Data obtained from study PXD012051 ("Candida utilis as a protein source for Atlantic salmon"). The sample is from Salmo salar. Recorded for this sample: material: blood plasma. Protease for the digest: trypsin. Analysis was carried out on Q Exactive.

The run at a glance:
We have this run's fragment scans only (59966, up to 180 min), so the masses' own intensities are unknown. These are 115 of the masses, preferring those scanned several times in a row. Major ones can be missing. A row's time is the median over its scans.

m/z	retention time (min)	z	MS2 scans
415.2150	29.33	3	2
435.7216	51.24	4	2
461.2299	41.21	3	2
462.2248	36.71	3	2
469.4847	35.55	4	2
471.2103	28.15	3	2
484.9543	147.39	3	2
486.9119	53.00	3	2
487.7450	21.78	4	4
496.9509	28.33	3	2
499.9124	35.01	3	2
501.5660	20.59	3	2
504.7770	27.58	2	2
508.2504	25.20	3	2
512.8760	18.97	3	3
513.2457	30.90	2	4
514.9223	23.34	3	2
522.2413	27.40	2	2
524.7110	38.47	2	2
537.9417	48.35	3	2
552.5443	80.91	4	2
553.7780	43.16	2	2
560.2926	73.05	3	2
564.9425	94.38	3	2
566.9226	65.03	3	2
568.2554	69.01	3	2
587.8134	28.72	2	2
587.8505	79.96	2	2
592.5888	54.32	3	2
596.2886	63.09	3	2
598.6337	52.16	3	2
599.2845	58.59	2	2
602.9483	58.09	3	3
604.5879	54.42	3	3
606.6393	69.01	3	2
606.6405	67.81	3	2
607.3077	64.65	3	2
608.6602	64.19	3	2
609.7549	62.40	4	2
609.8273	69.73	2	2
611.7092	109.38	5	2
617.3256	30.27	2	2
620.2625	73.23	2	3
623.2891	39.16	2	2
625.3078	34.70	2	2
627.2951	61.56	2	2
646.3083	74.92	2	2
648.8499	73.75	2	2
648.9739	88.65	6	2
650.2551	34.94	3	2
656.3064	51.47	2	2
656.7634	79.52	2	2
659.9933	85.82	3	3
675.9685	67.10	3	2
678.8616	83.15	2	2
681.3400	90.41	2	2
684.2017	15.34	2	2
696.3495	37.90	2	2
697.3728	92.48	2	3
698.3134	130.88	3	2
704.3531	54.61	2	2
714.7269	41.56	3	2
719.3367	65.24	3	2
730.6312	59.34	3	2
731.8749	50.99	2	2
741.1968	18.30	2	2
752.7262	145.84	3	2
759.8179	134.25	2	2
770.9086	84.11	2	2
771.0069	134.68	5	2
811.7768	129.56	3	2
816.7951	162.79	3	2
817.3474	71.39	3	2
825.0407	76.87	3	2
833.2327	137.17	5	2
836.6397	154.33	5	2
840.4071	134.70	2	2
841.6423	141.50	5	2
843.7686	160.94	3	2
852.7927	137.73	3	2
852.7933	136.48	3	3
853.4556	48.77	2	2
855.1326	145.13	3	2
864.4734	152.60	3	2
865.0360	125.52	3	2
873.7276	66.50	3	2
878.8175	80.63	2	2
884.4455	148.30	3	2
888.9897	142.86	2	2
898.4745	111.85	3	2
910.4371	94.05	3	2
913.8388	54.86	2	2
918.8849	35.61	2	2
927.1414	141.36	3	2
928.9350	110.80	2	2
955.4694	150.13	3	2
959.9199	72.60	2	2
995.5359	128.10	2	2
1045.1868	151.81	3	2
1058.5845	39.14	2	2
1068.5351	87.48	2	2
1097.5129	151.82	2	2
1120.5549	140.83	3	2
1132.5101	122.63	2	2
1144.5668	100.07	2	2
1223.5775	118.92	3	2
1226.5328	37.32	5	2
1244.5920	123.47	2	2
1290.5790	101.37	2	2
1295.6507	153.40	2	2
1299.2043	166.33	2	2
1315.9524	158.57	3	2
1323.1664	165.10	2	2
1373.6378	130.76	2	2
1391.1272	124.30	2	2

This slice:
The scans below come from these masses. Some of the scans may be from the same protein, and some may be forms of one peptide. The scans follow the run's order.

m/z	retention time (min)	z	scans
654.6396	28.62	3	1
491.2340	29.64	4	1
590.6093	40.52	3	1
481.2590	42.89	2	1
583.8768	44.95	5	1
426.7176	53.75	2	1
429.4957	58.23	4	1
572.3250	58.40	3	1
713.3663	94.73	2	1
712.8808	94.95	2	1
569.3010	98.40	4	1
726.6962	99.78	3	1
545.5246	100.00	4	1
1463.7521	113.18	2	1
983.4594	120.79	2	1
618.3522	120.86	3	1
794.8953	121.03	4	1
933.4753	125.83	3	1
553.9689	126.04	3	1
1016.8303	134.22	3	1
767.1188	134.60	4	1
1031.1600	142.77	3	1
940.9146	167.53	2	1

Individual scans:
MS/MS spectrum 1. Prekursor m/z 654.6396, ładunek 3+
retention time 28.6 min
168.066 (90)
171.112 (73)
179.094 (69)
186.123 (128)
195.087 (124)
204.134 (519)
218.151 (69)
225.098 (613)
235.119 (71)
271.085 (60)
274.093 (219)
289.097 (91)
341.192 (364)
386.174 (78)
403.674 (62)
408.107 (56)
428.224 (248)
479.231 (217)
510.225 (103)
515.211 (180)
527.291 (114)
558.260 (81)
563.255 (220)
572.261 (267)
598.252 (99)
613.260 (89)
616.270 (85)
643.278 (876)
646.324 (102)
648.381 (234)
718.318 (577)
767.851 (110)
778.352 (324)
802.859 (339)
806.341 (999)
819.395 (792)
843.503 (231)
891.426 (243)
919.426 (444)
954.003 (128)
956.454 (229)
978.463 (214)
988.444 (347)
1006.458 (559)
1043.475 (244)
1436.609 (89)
Marked peaks:
mz,ion
806.34,b(6)
643.28,b(5)
819.40,y(7)
225.10,SH internal
718.32,b(11)++
1006.46,b(8)
204.13,y(2)
919.43,b(7)
341.19,y(3)
988.44,b(8)-H2O
802.86,b(13)-NH3++
572.26,b(9)++
428.22,y(4)
891.43,a(7)
956.45,y(8)
563.26,b(9)-H2O++
978.46,a(8)
186.12,y(2)-H2O
195.09,HG internal
527.29,y(5)
767.85,b(12)++
386.17,b(3)
403.67,b(6)++
Putative IDs:
  NRDEQYISHYEVSHGK (0.99)

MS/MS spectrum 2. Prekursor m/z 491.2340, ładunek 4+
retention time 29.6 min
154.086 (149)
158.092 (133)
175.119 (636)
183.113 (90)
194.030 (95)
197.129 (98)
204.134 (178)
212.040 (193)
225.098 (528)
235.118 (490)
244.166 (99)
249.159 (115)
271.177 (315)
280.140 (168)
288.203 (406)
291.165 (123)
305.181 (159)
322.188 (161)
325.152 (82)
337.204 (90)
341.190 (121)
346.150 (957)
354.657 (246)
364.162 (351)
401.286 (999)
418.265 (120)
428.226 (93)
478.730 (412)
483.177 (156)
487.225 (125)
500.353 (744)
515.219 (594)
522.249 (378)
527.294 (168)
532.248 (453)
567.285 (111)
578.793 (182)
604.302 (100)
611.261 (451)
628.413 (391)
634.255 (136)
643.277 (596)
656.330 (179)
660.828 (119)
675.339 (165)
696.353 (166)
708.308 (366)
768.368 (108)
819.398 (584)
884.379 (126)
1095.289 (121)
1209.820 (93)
Same neutral mass as scan 1, in a different charge state. Recurring here: that scan's b(5), y(2), y(3), y(4), y(5) and y(7).
Marked peaks:
mz,ion
643.28,b(5)
515.22,b(4)
819.40,y(7)
478.73,y(8)++
522.25,y(9)++
578.79,y(10)++
656.33,y(6)
204.13,y(2)
527.29,y(5)
487.23,a(4)
341.19,y(3)
428.23,y(4)
Putative IDs:
  NRDEQYISHYEVSHGK (0.99)

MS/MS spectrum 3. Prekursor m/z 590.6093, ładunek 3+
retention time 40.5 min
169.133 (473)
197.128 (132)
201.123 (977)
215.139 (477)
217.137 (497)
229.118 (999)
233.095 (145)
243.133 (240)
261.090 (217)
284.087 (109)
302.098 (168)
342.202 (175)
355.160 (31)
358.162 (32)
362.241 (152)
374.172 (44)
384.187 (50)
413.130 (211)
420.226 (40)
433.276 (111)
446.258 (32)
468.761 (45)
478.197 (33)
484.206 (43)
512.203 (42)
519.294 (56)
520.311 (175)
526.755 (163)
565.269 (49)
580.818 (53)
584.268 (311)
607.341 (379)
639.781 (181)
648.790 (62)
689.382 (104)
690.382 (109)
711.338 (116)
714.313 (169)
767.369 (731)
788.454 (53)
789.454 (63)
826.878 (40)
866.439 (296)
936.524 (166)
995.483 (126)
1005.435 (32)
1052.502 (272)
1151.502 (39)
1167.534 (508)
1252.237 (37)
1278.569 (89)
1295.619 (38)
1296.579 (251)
Marked peaks:
mz,ion
1167.53,y(10)
584.27,y(10)++
1052.50,y(9)
1296.58,y(11)
639.78,y(11)-H2O++
526.76,y(9)++
995.48,y(8)
1278.57,y(11)-H2O
648.79,y(11)++
1151.50,b(11)
Putative IDs:
  MAALSEDGRYGLNC(+57.02)GR (0.35)
  none of these (0.65)

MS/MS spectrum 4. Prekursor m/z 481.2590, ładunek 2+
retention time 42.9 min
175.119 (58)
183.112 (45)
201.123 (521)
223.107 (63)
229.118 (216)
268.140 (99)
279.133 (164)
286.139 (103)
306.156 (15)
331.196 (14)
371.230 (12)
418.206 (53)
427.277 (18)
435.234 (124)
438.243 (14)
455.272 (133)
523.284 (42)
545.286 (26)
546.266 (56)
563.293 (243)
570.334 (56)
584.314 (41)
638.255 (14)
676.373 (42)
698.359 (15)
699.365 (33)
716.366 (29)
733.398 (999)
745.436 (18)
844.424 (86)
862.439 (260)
Marked peaks:
mz,ion
733.40,y(6)
201.12,a(2)
862.44,y(7)
563.29,y(4)
229.12,b(2)
279.13,y(2)
455.27,GLQR internal
435.23,y(3)
286.14,b(3)
844.42,y(7)-H2O
546.27,y(4)-NH3
418.21,y(3)-NH3
676.37,y(5)
716.37,y(6)-NH3
545.29,y(4)-H2O
Putative IDs:
  VEGLQRPY (0.99)

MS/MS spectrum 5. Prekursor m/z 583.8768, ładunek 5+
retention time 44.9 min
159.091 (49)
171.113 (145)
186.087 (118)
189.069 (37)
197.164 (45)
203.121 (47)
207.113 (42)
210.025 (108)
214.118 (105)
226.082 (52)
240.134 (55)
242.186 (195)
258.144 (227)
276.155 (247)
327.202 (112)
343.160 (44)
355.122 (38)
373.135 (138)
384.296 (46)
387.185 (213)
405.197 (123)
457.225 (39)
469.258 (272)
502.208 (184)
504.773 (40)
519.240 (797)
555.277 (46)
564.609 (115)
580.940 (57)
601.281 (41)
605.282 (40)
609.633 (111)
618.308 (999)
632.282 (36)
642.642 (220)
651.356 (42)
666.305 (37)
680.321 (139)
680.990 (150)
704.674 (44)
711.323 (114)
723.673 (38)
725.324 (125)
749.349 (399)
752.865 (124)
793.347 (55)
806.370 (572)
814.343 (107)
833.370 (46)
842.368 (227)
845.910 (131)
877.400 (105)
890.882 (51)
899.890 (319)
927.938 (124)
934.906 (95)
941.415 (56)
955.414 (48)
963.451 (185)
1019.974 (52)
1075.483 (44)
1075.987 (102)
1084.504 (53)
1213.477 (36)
Marked peaks:
mz,ion
618.31,y(5)
519.24,y(4)
806.37,y(7)
749.35,y(6)
276.16,y(2)
258.14,y(2)-H2O
387.19,y(3)-H2O
242.19,b(2)
502.21,y(4)-NH3
171.11,GL internal
680.32,b(18)+++
373.14,NEE internal
845.91,b(15)++
752.87,b(14)++
405.20,y(3)
186.09,AN internal
214.12,VN internal
877.40,y(8)
1019.97,b(18)++
159.09,imm(W)
343.16,VNE internal
601.28,y(5)-NH3
355.12,NEE-H2O internal
189.07,GM internal
Putative IDs:
  LKGLATEGKDHC(+57.02)HGWYANAGMVNEEK (0.90)

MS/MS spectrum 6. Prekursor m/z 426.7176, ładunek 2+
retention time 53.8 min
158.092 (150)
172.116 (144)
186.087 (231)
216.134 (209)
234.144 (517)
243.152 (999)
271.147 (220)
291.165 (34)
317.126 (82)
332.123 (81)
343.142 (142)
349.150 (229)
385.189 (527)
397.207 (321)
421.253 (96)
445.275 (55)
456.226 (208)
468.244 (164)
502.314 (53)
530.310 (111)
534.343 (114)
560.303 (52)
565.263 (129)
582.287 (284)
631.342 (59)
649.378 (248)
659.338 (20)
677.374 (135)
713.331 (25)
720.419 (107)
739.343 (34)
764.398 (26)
Marked peaks:
mz,ion
234.14,y(2)
397.21,y(3)
582.29,y(6)
186.09,AGG internal
349.15,GGAY internal
216.13,y(2)-H2O
468.24,y(4)
565.26,y(6)-NH3
Putative IDs:
  QAAGGAYSK (0.90)

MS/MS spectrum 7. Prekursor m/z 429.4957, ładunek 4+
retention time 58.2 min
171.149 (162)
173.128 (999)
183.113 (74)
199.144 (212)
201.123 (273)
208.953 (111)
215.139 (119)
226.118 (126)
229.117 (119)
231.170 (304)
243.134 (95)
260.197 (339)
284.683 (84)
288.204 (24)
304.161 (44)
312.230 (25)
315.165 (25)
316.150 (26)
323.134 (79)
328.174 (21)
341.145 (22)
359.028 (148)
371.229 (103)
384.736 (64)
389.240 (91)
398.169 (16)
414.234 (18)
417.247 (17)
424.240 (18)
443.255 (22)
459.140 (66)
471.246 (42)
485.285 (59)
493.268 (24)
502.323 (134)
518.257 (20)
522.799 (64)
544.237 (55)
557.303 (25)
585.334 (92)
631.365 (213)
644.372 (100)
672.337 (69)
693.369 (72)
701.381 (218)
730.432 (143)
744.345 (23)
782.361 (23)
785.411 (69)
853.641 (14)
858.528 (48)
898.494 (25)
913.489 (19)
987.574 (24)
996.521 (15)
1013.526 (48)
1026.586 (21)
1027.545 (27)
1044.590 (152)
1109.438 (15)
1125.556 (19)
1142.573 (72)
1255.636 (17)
Marked peaks:
mz,ion
173.13,a(2)
260.20,y(2)
201.12,b(2)
701.38,y(12)++
631.37,y(5)
1044.59,y(9)
730.43,y(6)
502.32,y(4)
229.12,LD internal
215.14,EI-CO internal
371.23,y(3)-H2O
243.13,EI internal
389.24,y(3)
183.11,b(2)-H2O
522.80,y(9)++
485.29,y(8)-H2O++
858.53,y(7)
471.25,VEIE internal
316.15,SLD internal
315.17,KGE internal
987.57,y(8)
493.27,b(9)++
1026.59,y(9)-H2O
414.23,GEKV internal
Putative IDs:
  LSLDNKGEKVEIELK (0.99)

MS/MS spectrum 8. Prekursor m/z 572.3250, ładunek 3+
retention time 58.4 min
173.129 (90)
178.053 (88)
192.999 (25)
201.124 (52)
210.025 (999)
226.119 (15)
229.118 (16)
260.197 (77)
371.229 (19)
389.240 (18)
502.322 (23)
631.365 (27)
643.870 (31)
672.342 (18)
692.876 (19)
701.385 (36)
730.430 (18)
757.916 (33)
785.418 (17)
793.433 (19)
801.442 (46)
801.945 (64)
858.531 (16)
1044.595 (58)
Same neutral mass as scan 7, in a different charge state and at about the same time. Shared peaks include scan 7's y(2), y(3), y(4), y(5), y(6), y(7), y(9) and y(12)++.
Marked peaks:
mz,ion
173.13,a(2)
260.20,y(2)
801.95,y(14)++ isotope
1044.60,y(9)
201.12,b(2)
801.44,y(14)++
701.39,y(12)++
643.87,y(11)++
631.37,y(5)
502.32,y(4)
371.23,y(3)-H2O
692.88,y(12)-NH3++
389.24,y(3)
730.43,y(6)
858.53,y(7)
Putative IDs:
  LSLDNKGEKVEIELK (0.99)

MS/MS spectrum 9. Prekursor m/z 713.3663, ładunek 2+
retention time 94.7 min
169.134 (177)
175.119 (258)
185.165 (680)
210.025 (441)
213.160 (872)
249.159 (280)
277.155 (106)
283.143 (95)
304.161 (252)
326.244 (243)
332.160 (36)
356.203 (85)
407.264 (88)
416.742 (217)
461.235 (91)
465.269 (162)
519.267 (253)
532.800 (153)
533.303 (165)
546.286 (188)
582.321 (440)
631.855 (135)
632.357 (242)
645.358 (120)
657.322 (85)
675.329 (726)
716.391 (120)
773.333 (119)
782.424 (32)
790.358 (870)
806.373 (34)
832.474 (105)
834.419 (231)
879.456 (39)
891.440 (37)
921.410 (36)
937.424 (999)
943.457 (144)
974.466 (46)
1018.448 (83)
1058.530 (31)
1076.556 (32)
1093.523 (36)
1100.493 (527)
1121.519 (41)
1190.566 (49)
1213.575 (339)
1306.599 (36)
Marked peaks:
mz,ion
937.42,y(7)
213.16,b(2)
790.36,y(6)
675.33,y(5)
185.17,a(2)
1100.49,y(8)
1213.58,y(9)
249.16,LY-CO internal
175.12,y(1)
304.16,y(2)
326.24,b(3)
546.29,y(4)
773.33,y(6)-NH3
277.16,LY internal
657.32,y(5)-H2O
Putative IDs:
  VLLYFN(+0.98)EIEER (0.99)

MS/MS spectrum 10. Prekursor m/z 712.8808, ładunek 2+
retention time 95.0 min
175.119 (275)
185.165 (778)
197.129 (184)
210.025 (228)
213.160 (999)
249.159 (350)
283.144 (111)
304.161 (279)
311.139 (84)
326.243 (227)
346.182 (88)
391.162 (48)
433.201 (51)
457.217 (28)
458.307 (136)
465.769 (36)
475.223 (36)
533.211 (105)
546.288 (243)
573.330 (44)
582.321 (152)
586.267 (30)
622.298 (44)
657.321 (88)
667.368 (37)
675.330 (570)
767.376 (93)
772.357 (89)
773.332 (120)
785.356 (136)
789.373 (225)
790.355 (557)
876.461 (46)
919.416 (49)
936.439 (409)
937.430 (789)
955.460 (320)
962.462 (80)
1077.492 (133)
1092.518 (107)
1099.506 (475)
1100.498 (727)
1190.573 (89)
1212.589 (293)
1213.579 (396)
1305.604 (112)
Compared with scan 9, this peptide measures about 0.97 Da lighter. The peaks in common include that scan's b(2), b(3), y(1), y(2), y(4) and y(5). Moved by the same mass: scan 9's y(6) to 789.37, y(7) to 936.44, y(8) to 1099.51, y(9) to 1212.59.
Marked peaks:
mz,ion
213.16,b(2)
185.17,a(2)
675.33,y(5)
1099.51,y(8)
936.44,y(7)
1212.59,y(9)
304.16,y(2)
175.12,y(1)
546.29,y(4)
326.24,b(3)
789.37,y(6)
283.14,YF-CO internal
657.32,y(5)-H2O
311.14,YF internal
433.20,y(3)
919.42,y(7)-NH3
391.16,FNE internal
Putative IDs:
  VLLYFNEIEER (0.90)

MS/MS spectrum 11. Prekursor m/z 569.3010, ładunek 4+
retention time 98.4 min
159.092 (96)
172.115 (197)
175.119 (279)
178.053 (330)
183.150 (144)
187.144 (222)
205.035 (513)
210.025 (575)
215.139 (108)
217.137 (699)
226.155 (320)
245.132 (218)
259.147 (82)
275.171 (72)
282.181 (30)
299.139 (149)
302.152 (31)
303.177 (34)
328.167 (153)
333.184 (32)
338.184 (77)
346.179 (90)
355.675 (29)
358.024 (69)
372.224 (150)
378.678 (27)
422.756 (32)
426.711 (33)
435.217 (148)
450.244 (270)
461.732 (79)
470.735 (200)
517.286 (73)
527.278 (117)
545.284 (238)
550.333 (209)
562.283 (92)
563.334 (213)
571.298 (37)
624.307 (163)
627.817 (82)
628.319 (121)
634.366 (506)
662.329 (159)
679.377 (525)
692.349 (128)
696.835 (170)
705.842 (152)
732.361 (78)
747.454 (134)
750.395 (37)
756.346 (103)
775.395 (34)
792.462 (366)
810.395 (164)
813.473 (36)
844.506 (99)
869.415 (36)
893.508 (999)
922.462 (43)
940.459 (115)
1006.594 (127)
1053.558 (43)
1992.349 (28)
Marked peaks:
mz,ion
634.37,y(5)
175.12,y(1)
450.24,y(3)
563.33,y(4)
470.74,b(8)++
662.33,b(13)-H2O++
705.84,b(14)-H2O++
435.22,b(7)++
747.45,y(6)
628.32,b(12)++ isotope
527.28,b(9)++
940.46,b(8)
756.35,b(6)
844.51,y(7)
562.28,b(10)-NH3++
627.82,b(12)++
461.73,b(8)-H2O++
1053.56,b(9)
922.46,b(8)-H2O
869.42,b(7)
303.18,y(2)
426.71,b(7)-NH3++
422.76,y(7)++
282.18,PLA internal
378.68,b(6)++
Putative IDs:
  EEGRFHLALSGGSSPLALFQR as its M+2 isotope (0.99)

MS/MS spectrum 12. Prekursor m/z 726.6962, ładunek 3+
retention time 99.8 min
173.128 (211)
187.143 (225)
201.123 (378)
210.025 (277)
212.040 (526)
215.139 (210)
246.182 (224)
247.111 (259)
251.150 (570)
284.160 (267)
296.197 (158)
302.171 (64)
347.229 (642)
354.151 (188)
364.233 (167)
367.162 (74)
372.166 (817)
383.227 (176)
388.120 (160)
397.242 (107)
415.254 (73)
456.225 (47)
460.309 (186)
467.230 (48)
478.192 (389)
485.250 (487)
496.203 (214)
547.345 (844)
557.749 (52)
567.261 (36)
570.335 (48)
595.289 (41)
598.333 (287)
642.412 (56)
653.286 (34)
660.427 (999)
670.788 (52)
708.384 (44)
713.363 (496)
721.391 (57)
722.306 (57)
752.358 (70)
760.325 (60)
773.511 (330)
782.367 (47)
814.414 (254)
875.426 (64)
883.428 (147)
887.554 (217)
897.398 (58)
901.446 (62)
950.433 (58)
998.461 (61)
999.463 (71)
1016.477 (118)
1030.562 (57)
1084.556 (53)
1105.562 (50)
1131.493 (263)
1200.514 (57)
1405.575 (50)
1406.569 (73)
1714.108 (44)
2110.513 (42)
Marked peaks:
mz,ion
660.43,y(6)
547.35,y(5)
372.17,b(3)
347.23,y(3)
251.15,HL internal
713.36,b(6)
485.25,b(4)
201.12,LS internal
773.51,y(7)
598.33,b(5)
284.16,SIT-H2O internal
1131.49,b(10)
814.41,b(7)
187.14,IT-CO internal
246.18,y(2)
887.55,y(8)
173.13,LS-CO internal
215.14,IT internal
354.15,b(3)-H2O
460.31,y(4)
364.23,HLL internal
883.43,b(8)-H2O
1016.48,b(9)
415.25,LSIT internal
1406.57,b(12) isotope
999.46,b(9)-H2O isotope
302.17,SIT internal
901.45,b(8)
998.46,b(9)-H2O
1030.56,y(9)-NH3
642.41,y(6)-H2O
1405.58,b(12)
570.34,a(5)
782.37,y(14)-NH3++
Putative IDs:
  AYHLLDTSDDC(+57.02)NLLSITVK (0.99)

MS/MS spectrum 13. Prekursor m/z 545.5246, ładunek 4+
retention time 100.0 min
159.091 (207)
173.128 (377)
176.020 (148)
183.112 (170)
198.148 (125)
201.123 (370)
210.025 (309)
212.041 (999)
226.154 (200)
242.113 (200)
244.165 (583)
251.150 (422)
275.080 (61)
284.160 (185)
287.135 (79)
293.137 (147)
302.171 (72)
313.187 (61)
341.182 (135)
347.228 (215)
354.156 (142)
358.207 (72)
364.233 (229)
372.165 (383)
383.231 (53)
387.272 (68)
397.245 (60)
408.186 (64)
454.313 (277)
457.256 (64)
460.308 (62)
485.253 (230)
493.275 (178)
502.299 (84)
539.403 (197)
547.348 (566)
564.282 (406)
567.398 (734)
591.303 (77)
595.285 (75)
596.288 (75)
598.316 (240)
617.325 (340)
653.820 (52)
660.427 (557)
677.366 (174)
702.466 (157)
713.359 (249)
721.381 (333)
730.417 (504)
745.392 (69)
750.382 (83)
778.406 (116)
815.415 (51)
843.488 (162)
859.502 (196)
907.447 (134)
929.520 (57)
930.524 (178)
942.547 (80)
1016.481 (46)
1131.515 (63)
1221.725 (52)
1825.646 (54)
Marked peaks:
mz,ion
547.35,y(5)
660.43,y(6)
372.17,b(3)
713.36,b(6)
485.25,b(4)
347.23,y(3)
354.16,b(3)-H2O
457.26,a(4)
1131.52,b(10)
460.31,y(4)
1016.48,b(9)
Putative IDs:
  AYHLLDTSDDC(+57.02)NLLSITVK as its M+1 isotope (0.98)

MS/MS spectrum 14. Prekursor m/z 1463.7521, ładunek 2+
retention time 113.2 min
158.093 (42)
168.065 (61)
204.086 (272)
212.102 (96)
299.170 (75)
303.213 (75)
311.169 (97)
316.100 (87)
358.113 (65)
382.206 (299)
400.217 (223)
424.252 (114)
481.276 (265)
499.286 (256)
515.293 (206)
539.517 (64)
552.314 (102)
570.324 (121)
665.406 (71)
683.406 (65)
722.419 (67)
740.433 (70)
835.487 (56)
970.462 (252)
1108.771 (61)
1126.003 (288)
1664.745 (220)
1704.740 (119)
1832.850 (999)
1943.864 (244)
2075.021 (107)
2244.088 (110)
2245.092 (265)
Marked peaks:
mz,ion
1832.85,y(15)
382.21,b(4)-H2O
481.28,b(5)-H2O
2245.09,y(19) isotope
499.29,b(5)
970.46,y(7)
1943.86,y(16)-NH3
400.22,b(4)
1664.75,y(13)
515.29,y(4)
570.32,b(6)
2244.09,y(19)
552.31,b(6)-H2O
299.17,b(3)
303.21,y(2)
740.43,b(8)
722.42,b(8)-H2O
683.41,b(7)
Putative IDs:
  AVQTVAIGLLQPAPATFYDYYEPDRK (0.90)

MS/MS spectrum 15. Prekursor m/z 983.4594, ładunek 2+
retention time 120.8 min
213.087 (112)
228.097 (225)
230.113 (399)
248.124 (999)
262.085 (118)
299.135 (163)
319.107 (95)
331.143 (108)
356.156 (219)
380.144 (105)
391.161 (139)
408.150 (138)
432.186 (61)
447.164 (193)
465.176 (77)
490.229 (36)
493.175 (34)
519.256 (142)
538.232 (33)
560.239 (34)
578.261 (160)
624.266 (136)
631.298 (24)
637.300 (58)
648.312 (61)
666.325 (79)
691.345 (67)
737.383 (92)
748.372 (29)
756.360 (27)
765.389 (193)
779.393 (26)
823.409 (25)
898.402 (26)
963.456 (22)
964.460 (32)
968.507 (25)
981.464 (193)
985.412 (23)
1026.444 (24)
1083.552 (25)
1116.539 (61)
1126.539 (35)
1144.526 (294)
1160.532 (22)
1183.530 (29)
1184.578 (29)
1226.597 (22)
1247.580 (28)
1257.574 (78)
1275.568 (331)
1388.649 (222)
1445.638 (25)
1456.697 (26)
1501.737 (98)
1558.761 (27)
Marked peaks:
mz,ion
248.12,y(2)
230.11,y(2)-H2O
1275.57,b(10)
1144.53,b(9)
1388.65,b(11)
981.46,b(8)
447.16,y(4)-H2O
765.39,b(6)
578.26,y(5)
519.26,b(4)
391.16,FQD internal
408.15,y(3)
262.09,C(+57.02)T internal
331.14,IGC(+57.02) internal
380.14,SEY internal
1501.74,b(12)
319.11,GC(+57.02)T internal
666.33,b(5)
1257.57,b(10)-H2O
465.18,y(4)
691.35,y(6)
648.31,b(5)-H2O
1116.54,a(9)
490.23,QDFV internal
538.23,FQDF internal
748.37,b(6)-NH3
1247.58,a(10)
1558.76,b(13)
963.46,b(8)-H2O
Putative IDs:
  KFQDFVSEYMLIGC(+57.02)TQ (0.99)

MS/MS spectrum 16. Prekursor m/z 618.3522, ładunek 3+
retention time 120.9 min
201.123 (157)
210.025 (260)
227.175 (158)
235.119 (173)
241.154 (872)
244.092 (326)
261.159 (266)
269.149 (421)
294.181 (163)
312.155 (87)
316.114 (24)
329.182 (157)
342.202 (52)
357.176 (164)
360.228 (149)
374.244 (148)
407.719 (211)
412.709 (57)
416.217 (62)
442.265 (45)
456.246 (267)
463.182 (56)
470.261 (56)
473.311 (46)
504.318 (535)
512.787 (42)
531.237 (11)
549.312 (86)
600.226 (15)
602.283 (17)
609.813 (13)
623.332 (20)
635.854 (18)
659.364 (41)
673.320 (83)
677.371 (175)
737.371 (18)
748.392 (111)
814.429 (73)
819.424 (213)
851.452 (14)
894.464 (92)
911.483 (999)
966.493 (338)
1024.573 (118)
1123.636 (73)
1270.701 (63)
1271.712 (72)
Marked peaks:
mz,ion
911.48,y(7)
244.09,b(3)
456.25,y(7)++
407.72,y(6)++
677.37,y(5)
357.18,b(4)
329.18,a(4)
360.23,IFV internal
374.24,LIF internal
1024.57,y(8)
894.46,y(7)-NH3
549.31,y(4)
814.43,y(6)
1123.64,y(9)
1271.71,y(10) isotope
1270.70,y(10)
470.26,b(5)
342.20,DIL internal
473.31,LIFV internal
442.27,a(5)
512.79,y(8)++
623.33,PHQFI internal
737.37,PHQFIN internal
635.85,y(10)++
Putative IDs:
  GADILIFVIPHQFINR (0.99)

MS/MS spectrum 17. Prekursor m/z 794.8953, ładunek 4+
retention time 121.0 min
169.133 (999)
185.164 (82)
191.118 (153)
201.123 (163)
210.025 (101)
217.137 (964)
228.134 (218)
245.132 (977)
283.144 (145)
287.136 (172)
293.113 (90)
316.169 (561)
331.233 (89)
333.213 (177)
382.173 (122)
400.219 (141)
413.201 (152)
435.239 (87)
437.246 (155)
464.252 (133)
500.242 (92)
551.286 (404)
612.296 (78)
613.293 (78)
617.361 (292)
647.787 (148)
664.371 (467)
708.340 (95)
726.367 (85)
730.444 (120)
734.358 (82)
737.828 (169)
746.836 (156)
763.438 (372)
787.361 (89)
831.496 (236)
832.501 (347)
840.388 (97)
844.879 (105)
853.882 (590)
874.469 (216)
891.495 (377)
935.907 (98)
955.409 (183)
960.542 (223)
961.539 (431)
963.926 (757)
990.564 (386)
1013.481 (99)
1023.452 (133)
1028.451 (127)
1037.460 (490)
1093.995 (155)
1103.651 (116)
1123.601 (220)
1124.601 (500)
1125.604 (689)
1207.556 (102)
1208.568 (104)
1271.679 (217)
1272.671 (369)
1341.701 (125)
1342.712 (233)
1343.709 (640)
Marked peaks:
mz,ion
963.93,b(16)++
853.88,b(14)++
1037.46,b(17)++
664.37,y(6)
551.29,y(5)
990.56,y(9)
891.50,y(8)
763.44,y(7)
874.47,y(8)-NH3
955.41,b(16)-NH3++
333.21,y(3)
737.83,b(12)-H2O++
746.84,b(12)++
437.25,y(8)-H2O++
1094.00,b(18)++
413.20,PTVD internal
647.79,b(10)++
464.25,y(4)
1028.45,b(17)-H2O++
1103.65,y(10)
844.88,b(14)-H2O++
1207.56,b(20)++
787.36,b(13)-H2O++
Putative IDs:
  KDRFEHAC(+57.02)YSPTVDYGFIVQVISMSVK (0.90)
Probable co-eluting peptide: LMAFYETISQAIKA, 2+, precursor 793.42. Ions: b(2) 245.13, b(3) 316.17, y(3) 331.23, y(6) 617.36, y(7) 730.44, y(8) 831.50, y(9) 960.54, y(10) 1123.60, y(12) 1341.70

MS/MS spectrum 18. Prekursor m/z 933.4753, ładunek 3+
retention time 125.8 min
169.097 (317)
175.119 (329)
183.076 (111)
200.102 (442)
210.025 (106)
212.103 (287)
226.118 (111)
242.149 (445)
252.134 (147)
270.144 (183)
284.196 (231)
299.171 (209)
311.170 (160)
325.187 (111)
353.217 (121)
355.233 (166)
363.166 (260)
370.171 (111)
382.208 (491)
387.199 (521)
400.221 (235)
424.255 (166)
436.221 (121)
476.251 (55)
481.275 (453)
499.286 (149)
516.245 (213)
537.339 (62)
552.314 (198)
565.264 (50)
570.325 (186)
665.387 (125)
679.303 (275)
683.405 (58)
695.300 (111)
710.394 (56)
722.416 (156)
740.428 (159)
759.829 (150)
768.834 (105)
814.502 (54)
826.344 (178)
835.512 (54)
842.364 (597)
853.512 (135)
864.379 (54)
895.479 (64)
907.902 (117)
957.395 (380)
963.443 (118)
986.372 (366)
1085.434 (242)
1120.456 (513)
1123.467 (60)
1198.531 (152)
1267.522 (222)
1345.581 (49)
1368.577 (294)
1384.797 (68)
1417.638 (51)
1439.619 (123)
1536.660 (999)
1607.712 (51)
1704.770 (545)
Compared with scan 14, this peptide measures about 128.09 Da lighter. The peaks in common include that scan's b(3), b(4), b(5), b(6), b(7) and b(8). Shifted by that mass: scan 14's y(4) to 387.20 (y(3) here), y(7) to 842.36 (y(6) here), y(13) to 1536.66 (y(12) here), y(15) to 1704.77 (y(14) here).
Marked peaks:
mz,ion
1536.66,y(12)
842.36,y(6)
1704.77,y(14)
387.20,y(3)
1120.46,y(8)
382.21,b(4)-H2O
481.28,b(5)-H2O
242.15,LQ internal
957.40,y(7)
175.12,y(1)
169.10,PA internal
1368.58,y(10)
679.30,y(5)
400.22,b(4)
284.20,VAI internal
1267.52,y(9)
516.25,y(4)
299.17,b(3)
552.31,b(6)-H2O
570.33,b(6)
270.14,PAT internal
355.23,LLQ internal
740.43,b(8)
722.42,b(8)-H2O
759.83,y(12)-H2O++
499.29,b(5)
252.13,PAT-H2O internal
853.51,b(9)
1439.62,y(11)
907.90,y(15)-H2O++
370.17,y(3)-NH3
695.30,PATFYD internal
226.12,QP internal
768.83,y(12)++
683.41,b(7)
835.51,b(9)-H2O
1607.71,y(13)
Putative IDs:
  AVQTVAIGLLQPAPATFYDYYEPDR (0.95)

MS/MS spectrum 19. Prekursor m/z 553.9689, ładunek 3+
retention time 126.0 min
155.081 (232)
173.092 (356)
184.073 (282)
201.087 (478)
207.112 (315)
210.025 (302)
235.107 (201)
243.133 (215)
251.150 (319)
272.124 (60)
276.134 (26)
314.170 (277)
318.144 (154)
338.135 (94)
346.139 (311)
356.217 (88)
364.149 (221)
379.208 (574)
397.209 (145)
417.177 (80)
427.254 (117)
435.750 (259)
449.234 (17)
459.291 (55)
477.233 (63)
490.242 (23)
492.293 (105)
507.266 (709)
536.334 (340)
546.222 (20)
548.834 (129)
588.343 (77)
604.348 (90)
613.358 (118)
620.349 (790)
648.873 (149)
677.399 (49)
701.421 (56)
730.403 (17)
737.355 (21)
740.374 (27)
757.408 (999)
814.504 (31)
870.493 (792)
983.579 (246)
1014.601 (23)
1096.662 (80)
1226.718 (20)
Marked peaks:
mz,ion
757.41,y(6)
870.49,y(7)
620.35,y(5)
507.27,y(4)
379.21,y(6)++
201.09,b(2)
173.09,a(2)
251.15,LH internal
207.11,AY-CO internal
346.14,b(3)-H2O
314.17,AEL internal
435.75,y(7)++
983.58,y(8)
364.15,b(3)
243.13,EL internal
235.11,AY internal
648.87,y(11)++
548.83,y(9)++
613.36,y(10)++
427.25,AELI internal
492.29,y(8)++
604.35,y(10)-H2O++
356.22,ELI internal
417.18,b(4)-H2O
1096.66,y(9)
477.23,YAEL internal
276.13,FQ internal
490.24,y(4)-NH3
546.22,b(5)-H2O
730.40,y(12)++
Putative IDs:
  EAYAELILHIFQGR (0.99)

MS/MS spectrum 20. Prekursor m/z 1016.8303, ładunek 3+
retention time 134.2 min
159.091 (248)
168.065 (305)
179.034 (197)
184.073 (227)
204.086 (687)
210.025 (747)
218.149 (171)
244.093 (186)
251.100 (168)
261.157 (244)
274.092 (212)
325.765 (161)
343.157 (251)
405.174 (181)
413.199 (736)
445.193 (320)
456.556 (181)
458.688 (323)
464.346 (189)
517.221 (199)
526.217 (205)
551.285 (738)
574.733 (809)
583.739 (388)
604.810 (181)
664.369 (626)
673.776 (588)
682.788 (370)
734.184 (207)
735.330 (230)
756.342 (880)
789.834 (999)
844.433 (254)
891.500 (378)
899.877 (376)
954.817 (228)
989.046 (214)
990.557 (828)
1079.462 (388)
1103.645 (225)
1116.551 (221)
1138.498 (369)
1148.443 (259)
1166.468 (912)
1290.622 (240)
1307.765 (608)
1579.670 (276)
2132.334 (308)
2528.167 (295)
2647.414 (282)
Compared with scan 17, this peptide measures about 128.08 Da lighter. The peaks in common include scan 17's y(5), y(6), y(8), y(9) and y(10). Shifted by that mass, divided by the ion's charge: scan 17's b(10)++ to 583.74 (b(9)++ here), b(12)++ to 682.79 (b(11)++ here), b(14)++ to 789.83 (b(13)++ here), b(16)++ to 899.88 (b(15)++ here).
Marked peaks:
mz,ion
789.83,b(13)++
1166.47,b(9)
756.34,b(6)
990.56,y(9)
574.73,b(9)-H2O++
551.29,y(5)
664.37,y(6)
673.78,b(11)-H2O++
583.74,b(9)++
891.50,y(8)
899.88,b(15)++
682.79,b(11)++
458.69,b(7)++
343.16,b(5)++
261.16,FI internal
1103.65,y(10)
251.10,YS internal
Putative IDs:
  DRFEHAC(+57.02)YSPTVDYGFIVQVISMSVK (0.90)

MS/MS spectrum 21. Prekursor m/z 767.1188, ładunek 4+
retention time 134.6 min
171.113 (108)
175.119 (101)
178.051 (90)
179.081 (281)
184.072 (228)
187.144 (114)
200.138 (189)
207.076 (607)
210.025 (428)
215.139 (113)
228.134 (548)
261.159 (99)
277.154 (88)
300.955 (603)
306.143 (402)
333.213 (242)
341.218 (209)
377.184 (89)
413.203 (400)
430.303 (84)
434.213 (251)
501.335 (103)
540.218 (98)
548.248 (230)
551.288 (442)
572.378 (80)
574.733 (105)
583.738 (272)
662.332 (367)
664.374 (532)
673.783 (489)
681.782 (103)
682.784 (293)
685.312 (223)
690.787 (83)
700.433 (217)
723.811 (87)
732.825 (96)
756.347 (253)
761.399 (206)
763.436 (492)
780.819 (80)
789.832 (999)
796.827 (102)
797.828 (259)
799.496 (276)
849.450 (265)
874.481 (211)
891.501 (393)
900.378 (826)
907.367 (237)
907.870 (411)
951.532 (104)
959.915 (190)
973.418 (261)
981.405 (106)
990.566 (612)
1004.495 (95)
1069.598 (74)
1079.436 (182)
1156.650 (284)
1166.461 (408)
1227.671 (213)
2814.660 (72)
Marked peaks:
mz,ion
990.57,y(9)
664.37,y(6)
763.44,y(7)
551.29,y(5)
907.87,b(15)++
1166.46,b(9)
891.50,y(8)
583.74,b(9)++
797.83,b(13)++
756.35,b(6)
333.21,y(3)
548.25,b(4)
685.31,b(5)
874.48,y(8)-NH3
341.22,IVQ internal
1079.44,b(8)
981.41,b(16)++
574.73,b(9)-H2O++
681.78,b(11)-H2O++
540.22,b(8)++
690.79,b(11)++
Putative IDs:
  DRFEHAC(+57.02)YSP(+15.99)TVDYGFIVQVISMSVK as its M+1 isotope (0.95)

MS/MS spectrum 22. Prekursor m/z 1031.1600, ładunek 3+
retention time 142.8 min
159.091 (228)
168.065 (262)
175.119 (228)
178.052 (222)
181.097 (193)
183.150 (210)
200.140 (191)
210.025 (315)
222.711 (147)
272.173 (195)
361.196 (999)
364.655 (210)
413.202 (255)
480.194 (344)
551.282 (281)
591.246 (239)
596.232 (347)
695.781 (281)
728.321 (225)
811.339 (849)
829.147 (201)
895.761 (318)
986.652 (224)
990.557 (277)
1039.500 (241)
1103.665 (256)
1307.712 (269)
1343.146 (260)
Marked peaks:
mz,ion
811.34,b(13)++
596.23,b(9)-H2O++
480.19,b(7)++
551.28,y(5)
695.78,b(11)-NH3++
990.56,y(9)
1103.67,y(10)
413.20,PTVD internal
591.25,b(4)
728.32,b(5)
364.66,b(5)++
Putative IDs:
  (+43.01)-DRFEHAC(+57.02)YSPTVDYGFIVQVISMSVK (0.35)
  none of these (0.65)

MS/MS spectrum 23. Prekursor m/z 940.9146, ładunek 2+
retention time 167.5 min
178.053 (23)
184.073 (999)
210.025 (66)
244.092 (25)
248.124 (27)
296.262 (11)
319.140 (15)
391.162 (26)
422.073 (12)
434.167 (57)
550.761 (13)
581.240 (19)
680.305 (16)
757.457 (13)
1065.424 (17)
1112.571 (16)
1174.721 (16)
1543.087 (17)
Marked peaks:
mz,ion
434.17,b(3)
248.12,y(2)
581.24,b(4)
680.31,b(5)
319.14,b(2)
Putative IDs:
  (+43.01)-FQDFVSEYMLIGC(+57.02)TQ (0.40)
  none of these (0.60)

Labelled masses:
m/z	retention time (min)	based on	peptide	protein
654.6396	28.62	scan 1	NRDEQYISHYEVSHGK	Complement C4 (A0ABM3EVL7)
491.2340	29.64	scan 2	NRDEQYISHYEVSHGK	Complement C4 (A0ABM3EVL7)
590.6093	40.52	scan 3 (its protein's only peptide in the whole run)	MAALSEDGRYGLNC(+57.02)GR (only a guess)	RNA polymerase II elongation factor ELL2 isoform X1 (A0A1S3LAL2), if the peptide is right (rests on one peptide)
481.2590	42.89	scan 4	VEGLQRPY	Complement C4 (A0ABM3EVL7)
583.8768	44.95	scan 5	LKGLATEGKDHC(+57.02)HGWYANAGMVNEEK	Complement C4 (A0ABM3EVL7)
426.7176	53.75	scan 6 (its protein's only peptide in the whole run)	QAAGGAYSK	Down syndrome cell adhesion molecule-like protein 1 homolog isoform X1 (A0ABM3FAJ2) (rests on one peptide)
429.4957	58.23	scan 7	LSLDNKGEKVEIELK	Complement C4 (A0ABM3EVL7)
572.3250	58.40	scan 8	LSLDNKGEKVEIELK	Complement C4 (A0ABM3EVL7)
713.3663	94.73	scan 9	VLLYFN(+0.98)EIEER	Complement C4 (A0ABM3EVL7)
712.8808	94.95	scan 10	VLLYFNEIEER	Complement C4 (A0ABM3EVL7)
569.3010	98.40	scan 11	EEGRFHLALSGGSSPLALFQR as its M+2 isotope	GDH/6PGL endoplasmic bifunctional protein (A0A1S3P282)
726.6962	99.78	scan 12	AYHLLDTSDDC(+57.02)NLLSITVK	Complement C4 (A0ABM3EVL7)
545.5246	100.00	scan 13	AYHLLDTSDDC(+57.02)NLLSITVK as its M+1 isotope	Complement C4 (A0ABM3EVL7)
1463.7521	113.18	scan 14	AVQTVAIGLLQPAPATFYDYYEPDRK	Complement C4 (A0ABM3EVL7)
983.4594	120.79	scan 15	KFQDFVSEYMLIGC(+57.02)TQ	Complement C4 (A0ABM3EVL7)
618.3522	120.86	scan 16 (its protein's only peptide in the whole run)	GADILIFVIPHQFINR	Glycerol-3-phosphate dehydrogenase [NAD(+)] (Q98SJ9) (rests on one peptide)
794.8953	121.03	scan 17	KDRFEHAC(+57.02)YSPTVDYGFIVQVISMSVK	Complement C4 (A0ABM3EVL7)
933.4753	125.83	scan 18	AVQTVAIGLLQPAPATFYDYYEPDR	Complement C4 (A0ABM3EVL7)
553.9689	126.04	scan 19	EAYAELILHIFQGR	GDH/6PGL endoplasmic bifunctional protein (A0A1S3P282)
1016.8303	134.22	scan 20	DRFEHAC(+57.02)YSPTVDYGFIVQVISMSVK	Complement C4 (A0ABM3EVL7)
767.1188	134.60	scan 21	DRFEHAC(+57.02)YSP(+15.99)TVDYGFIVQVISMSVK as its M+1 isotope	Complement C4 (A0ABM3EVL7)
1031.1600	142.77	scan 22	(+43.01)-DRFEHAC(+57.02)YSPTVDYGFIVQVISMSVK (only a guess)	Complement C4 (A0ABM3EVL7), if the peptide is right
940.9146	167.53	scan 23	(+43.01)-FQDFVSEYMLIGC(+57.02)TQ (only a guess)	Complement C4 (A0ABM3EVL7), if the peptide is right

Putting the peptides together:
- Scans 1, 2, 4, 5, 7, 8, 9, 10, 12, 13, 14, 15, 17, 18, 20 and 21: 11 peptides of Complement C4 (LOC106573398, A0ABM3EVL7). These scans cover residues 1181-1188, 1214-1239, 1330-1344, 1369-1387, 1488-1514, 1521-1546, 1591-1617 and 1709-1724 of its 1724 residues. Scans 22 and 23 may belong here too.
- Scans 11 and 19: 2 peptides of GDH/6PGL endoplasmic bifunctional protein (LOC106582765, A0A1S3P282). These scans cover residues 460-473 and 585-605 of its 795 residues.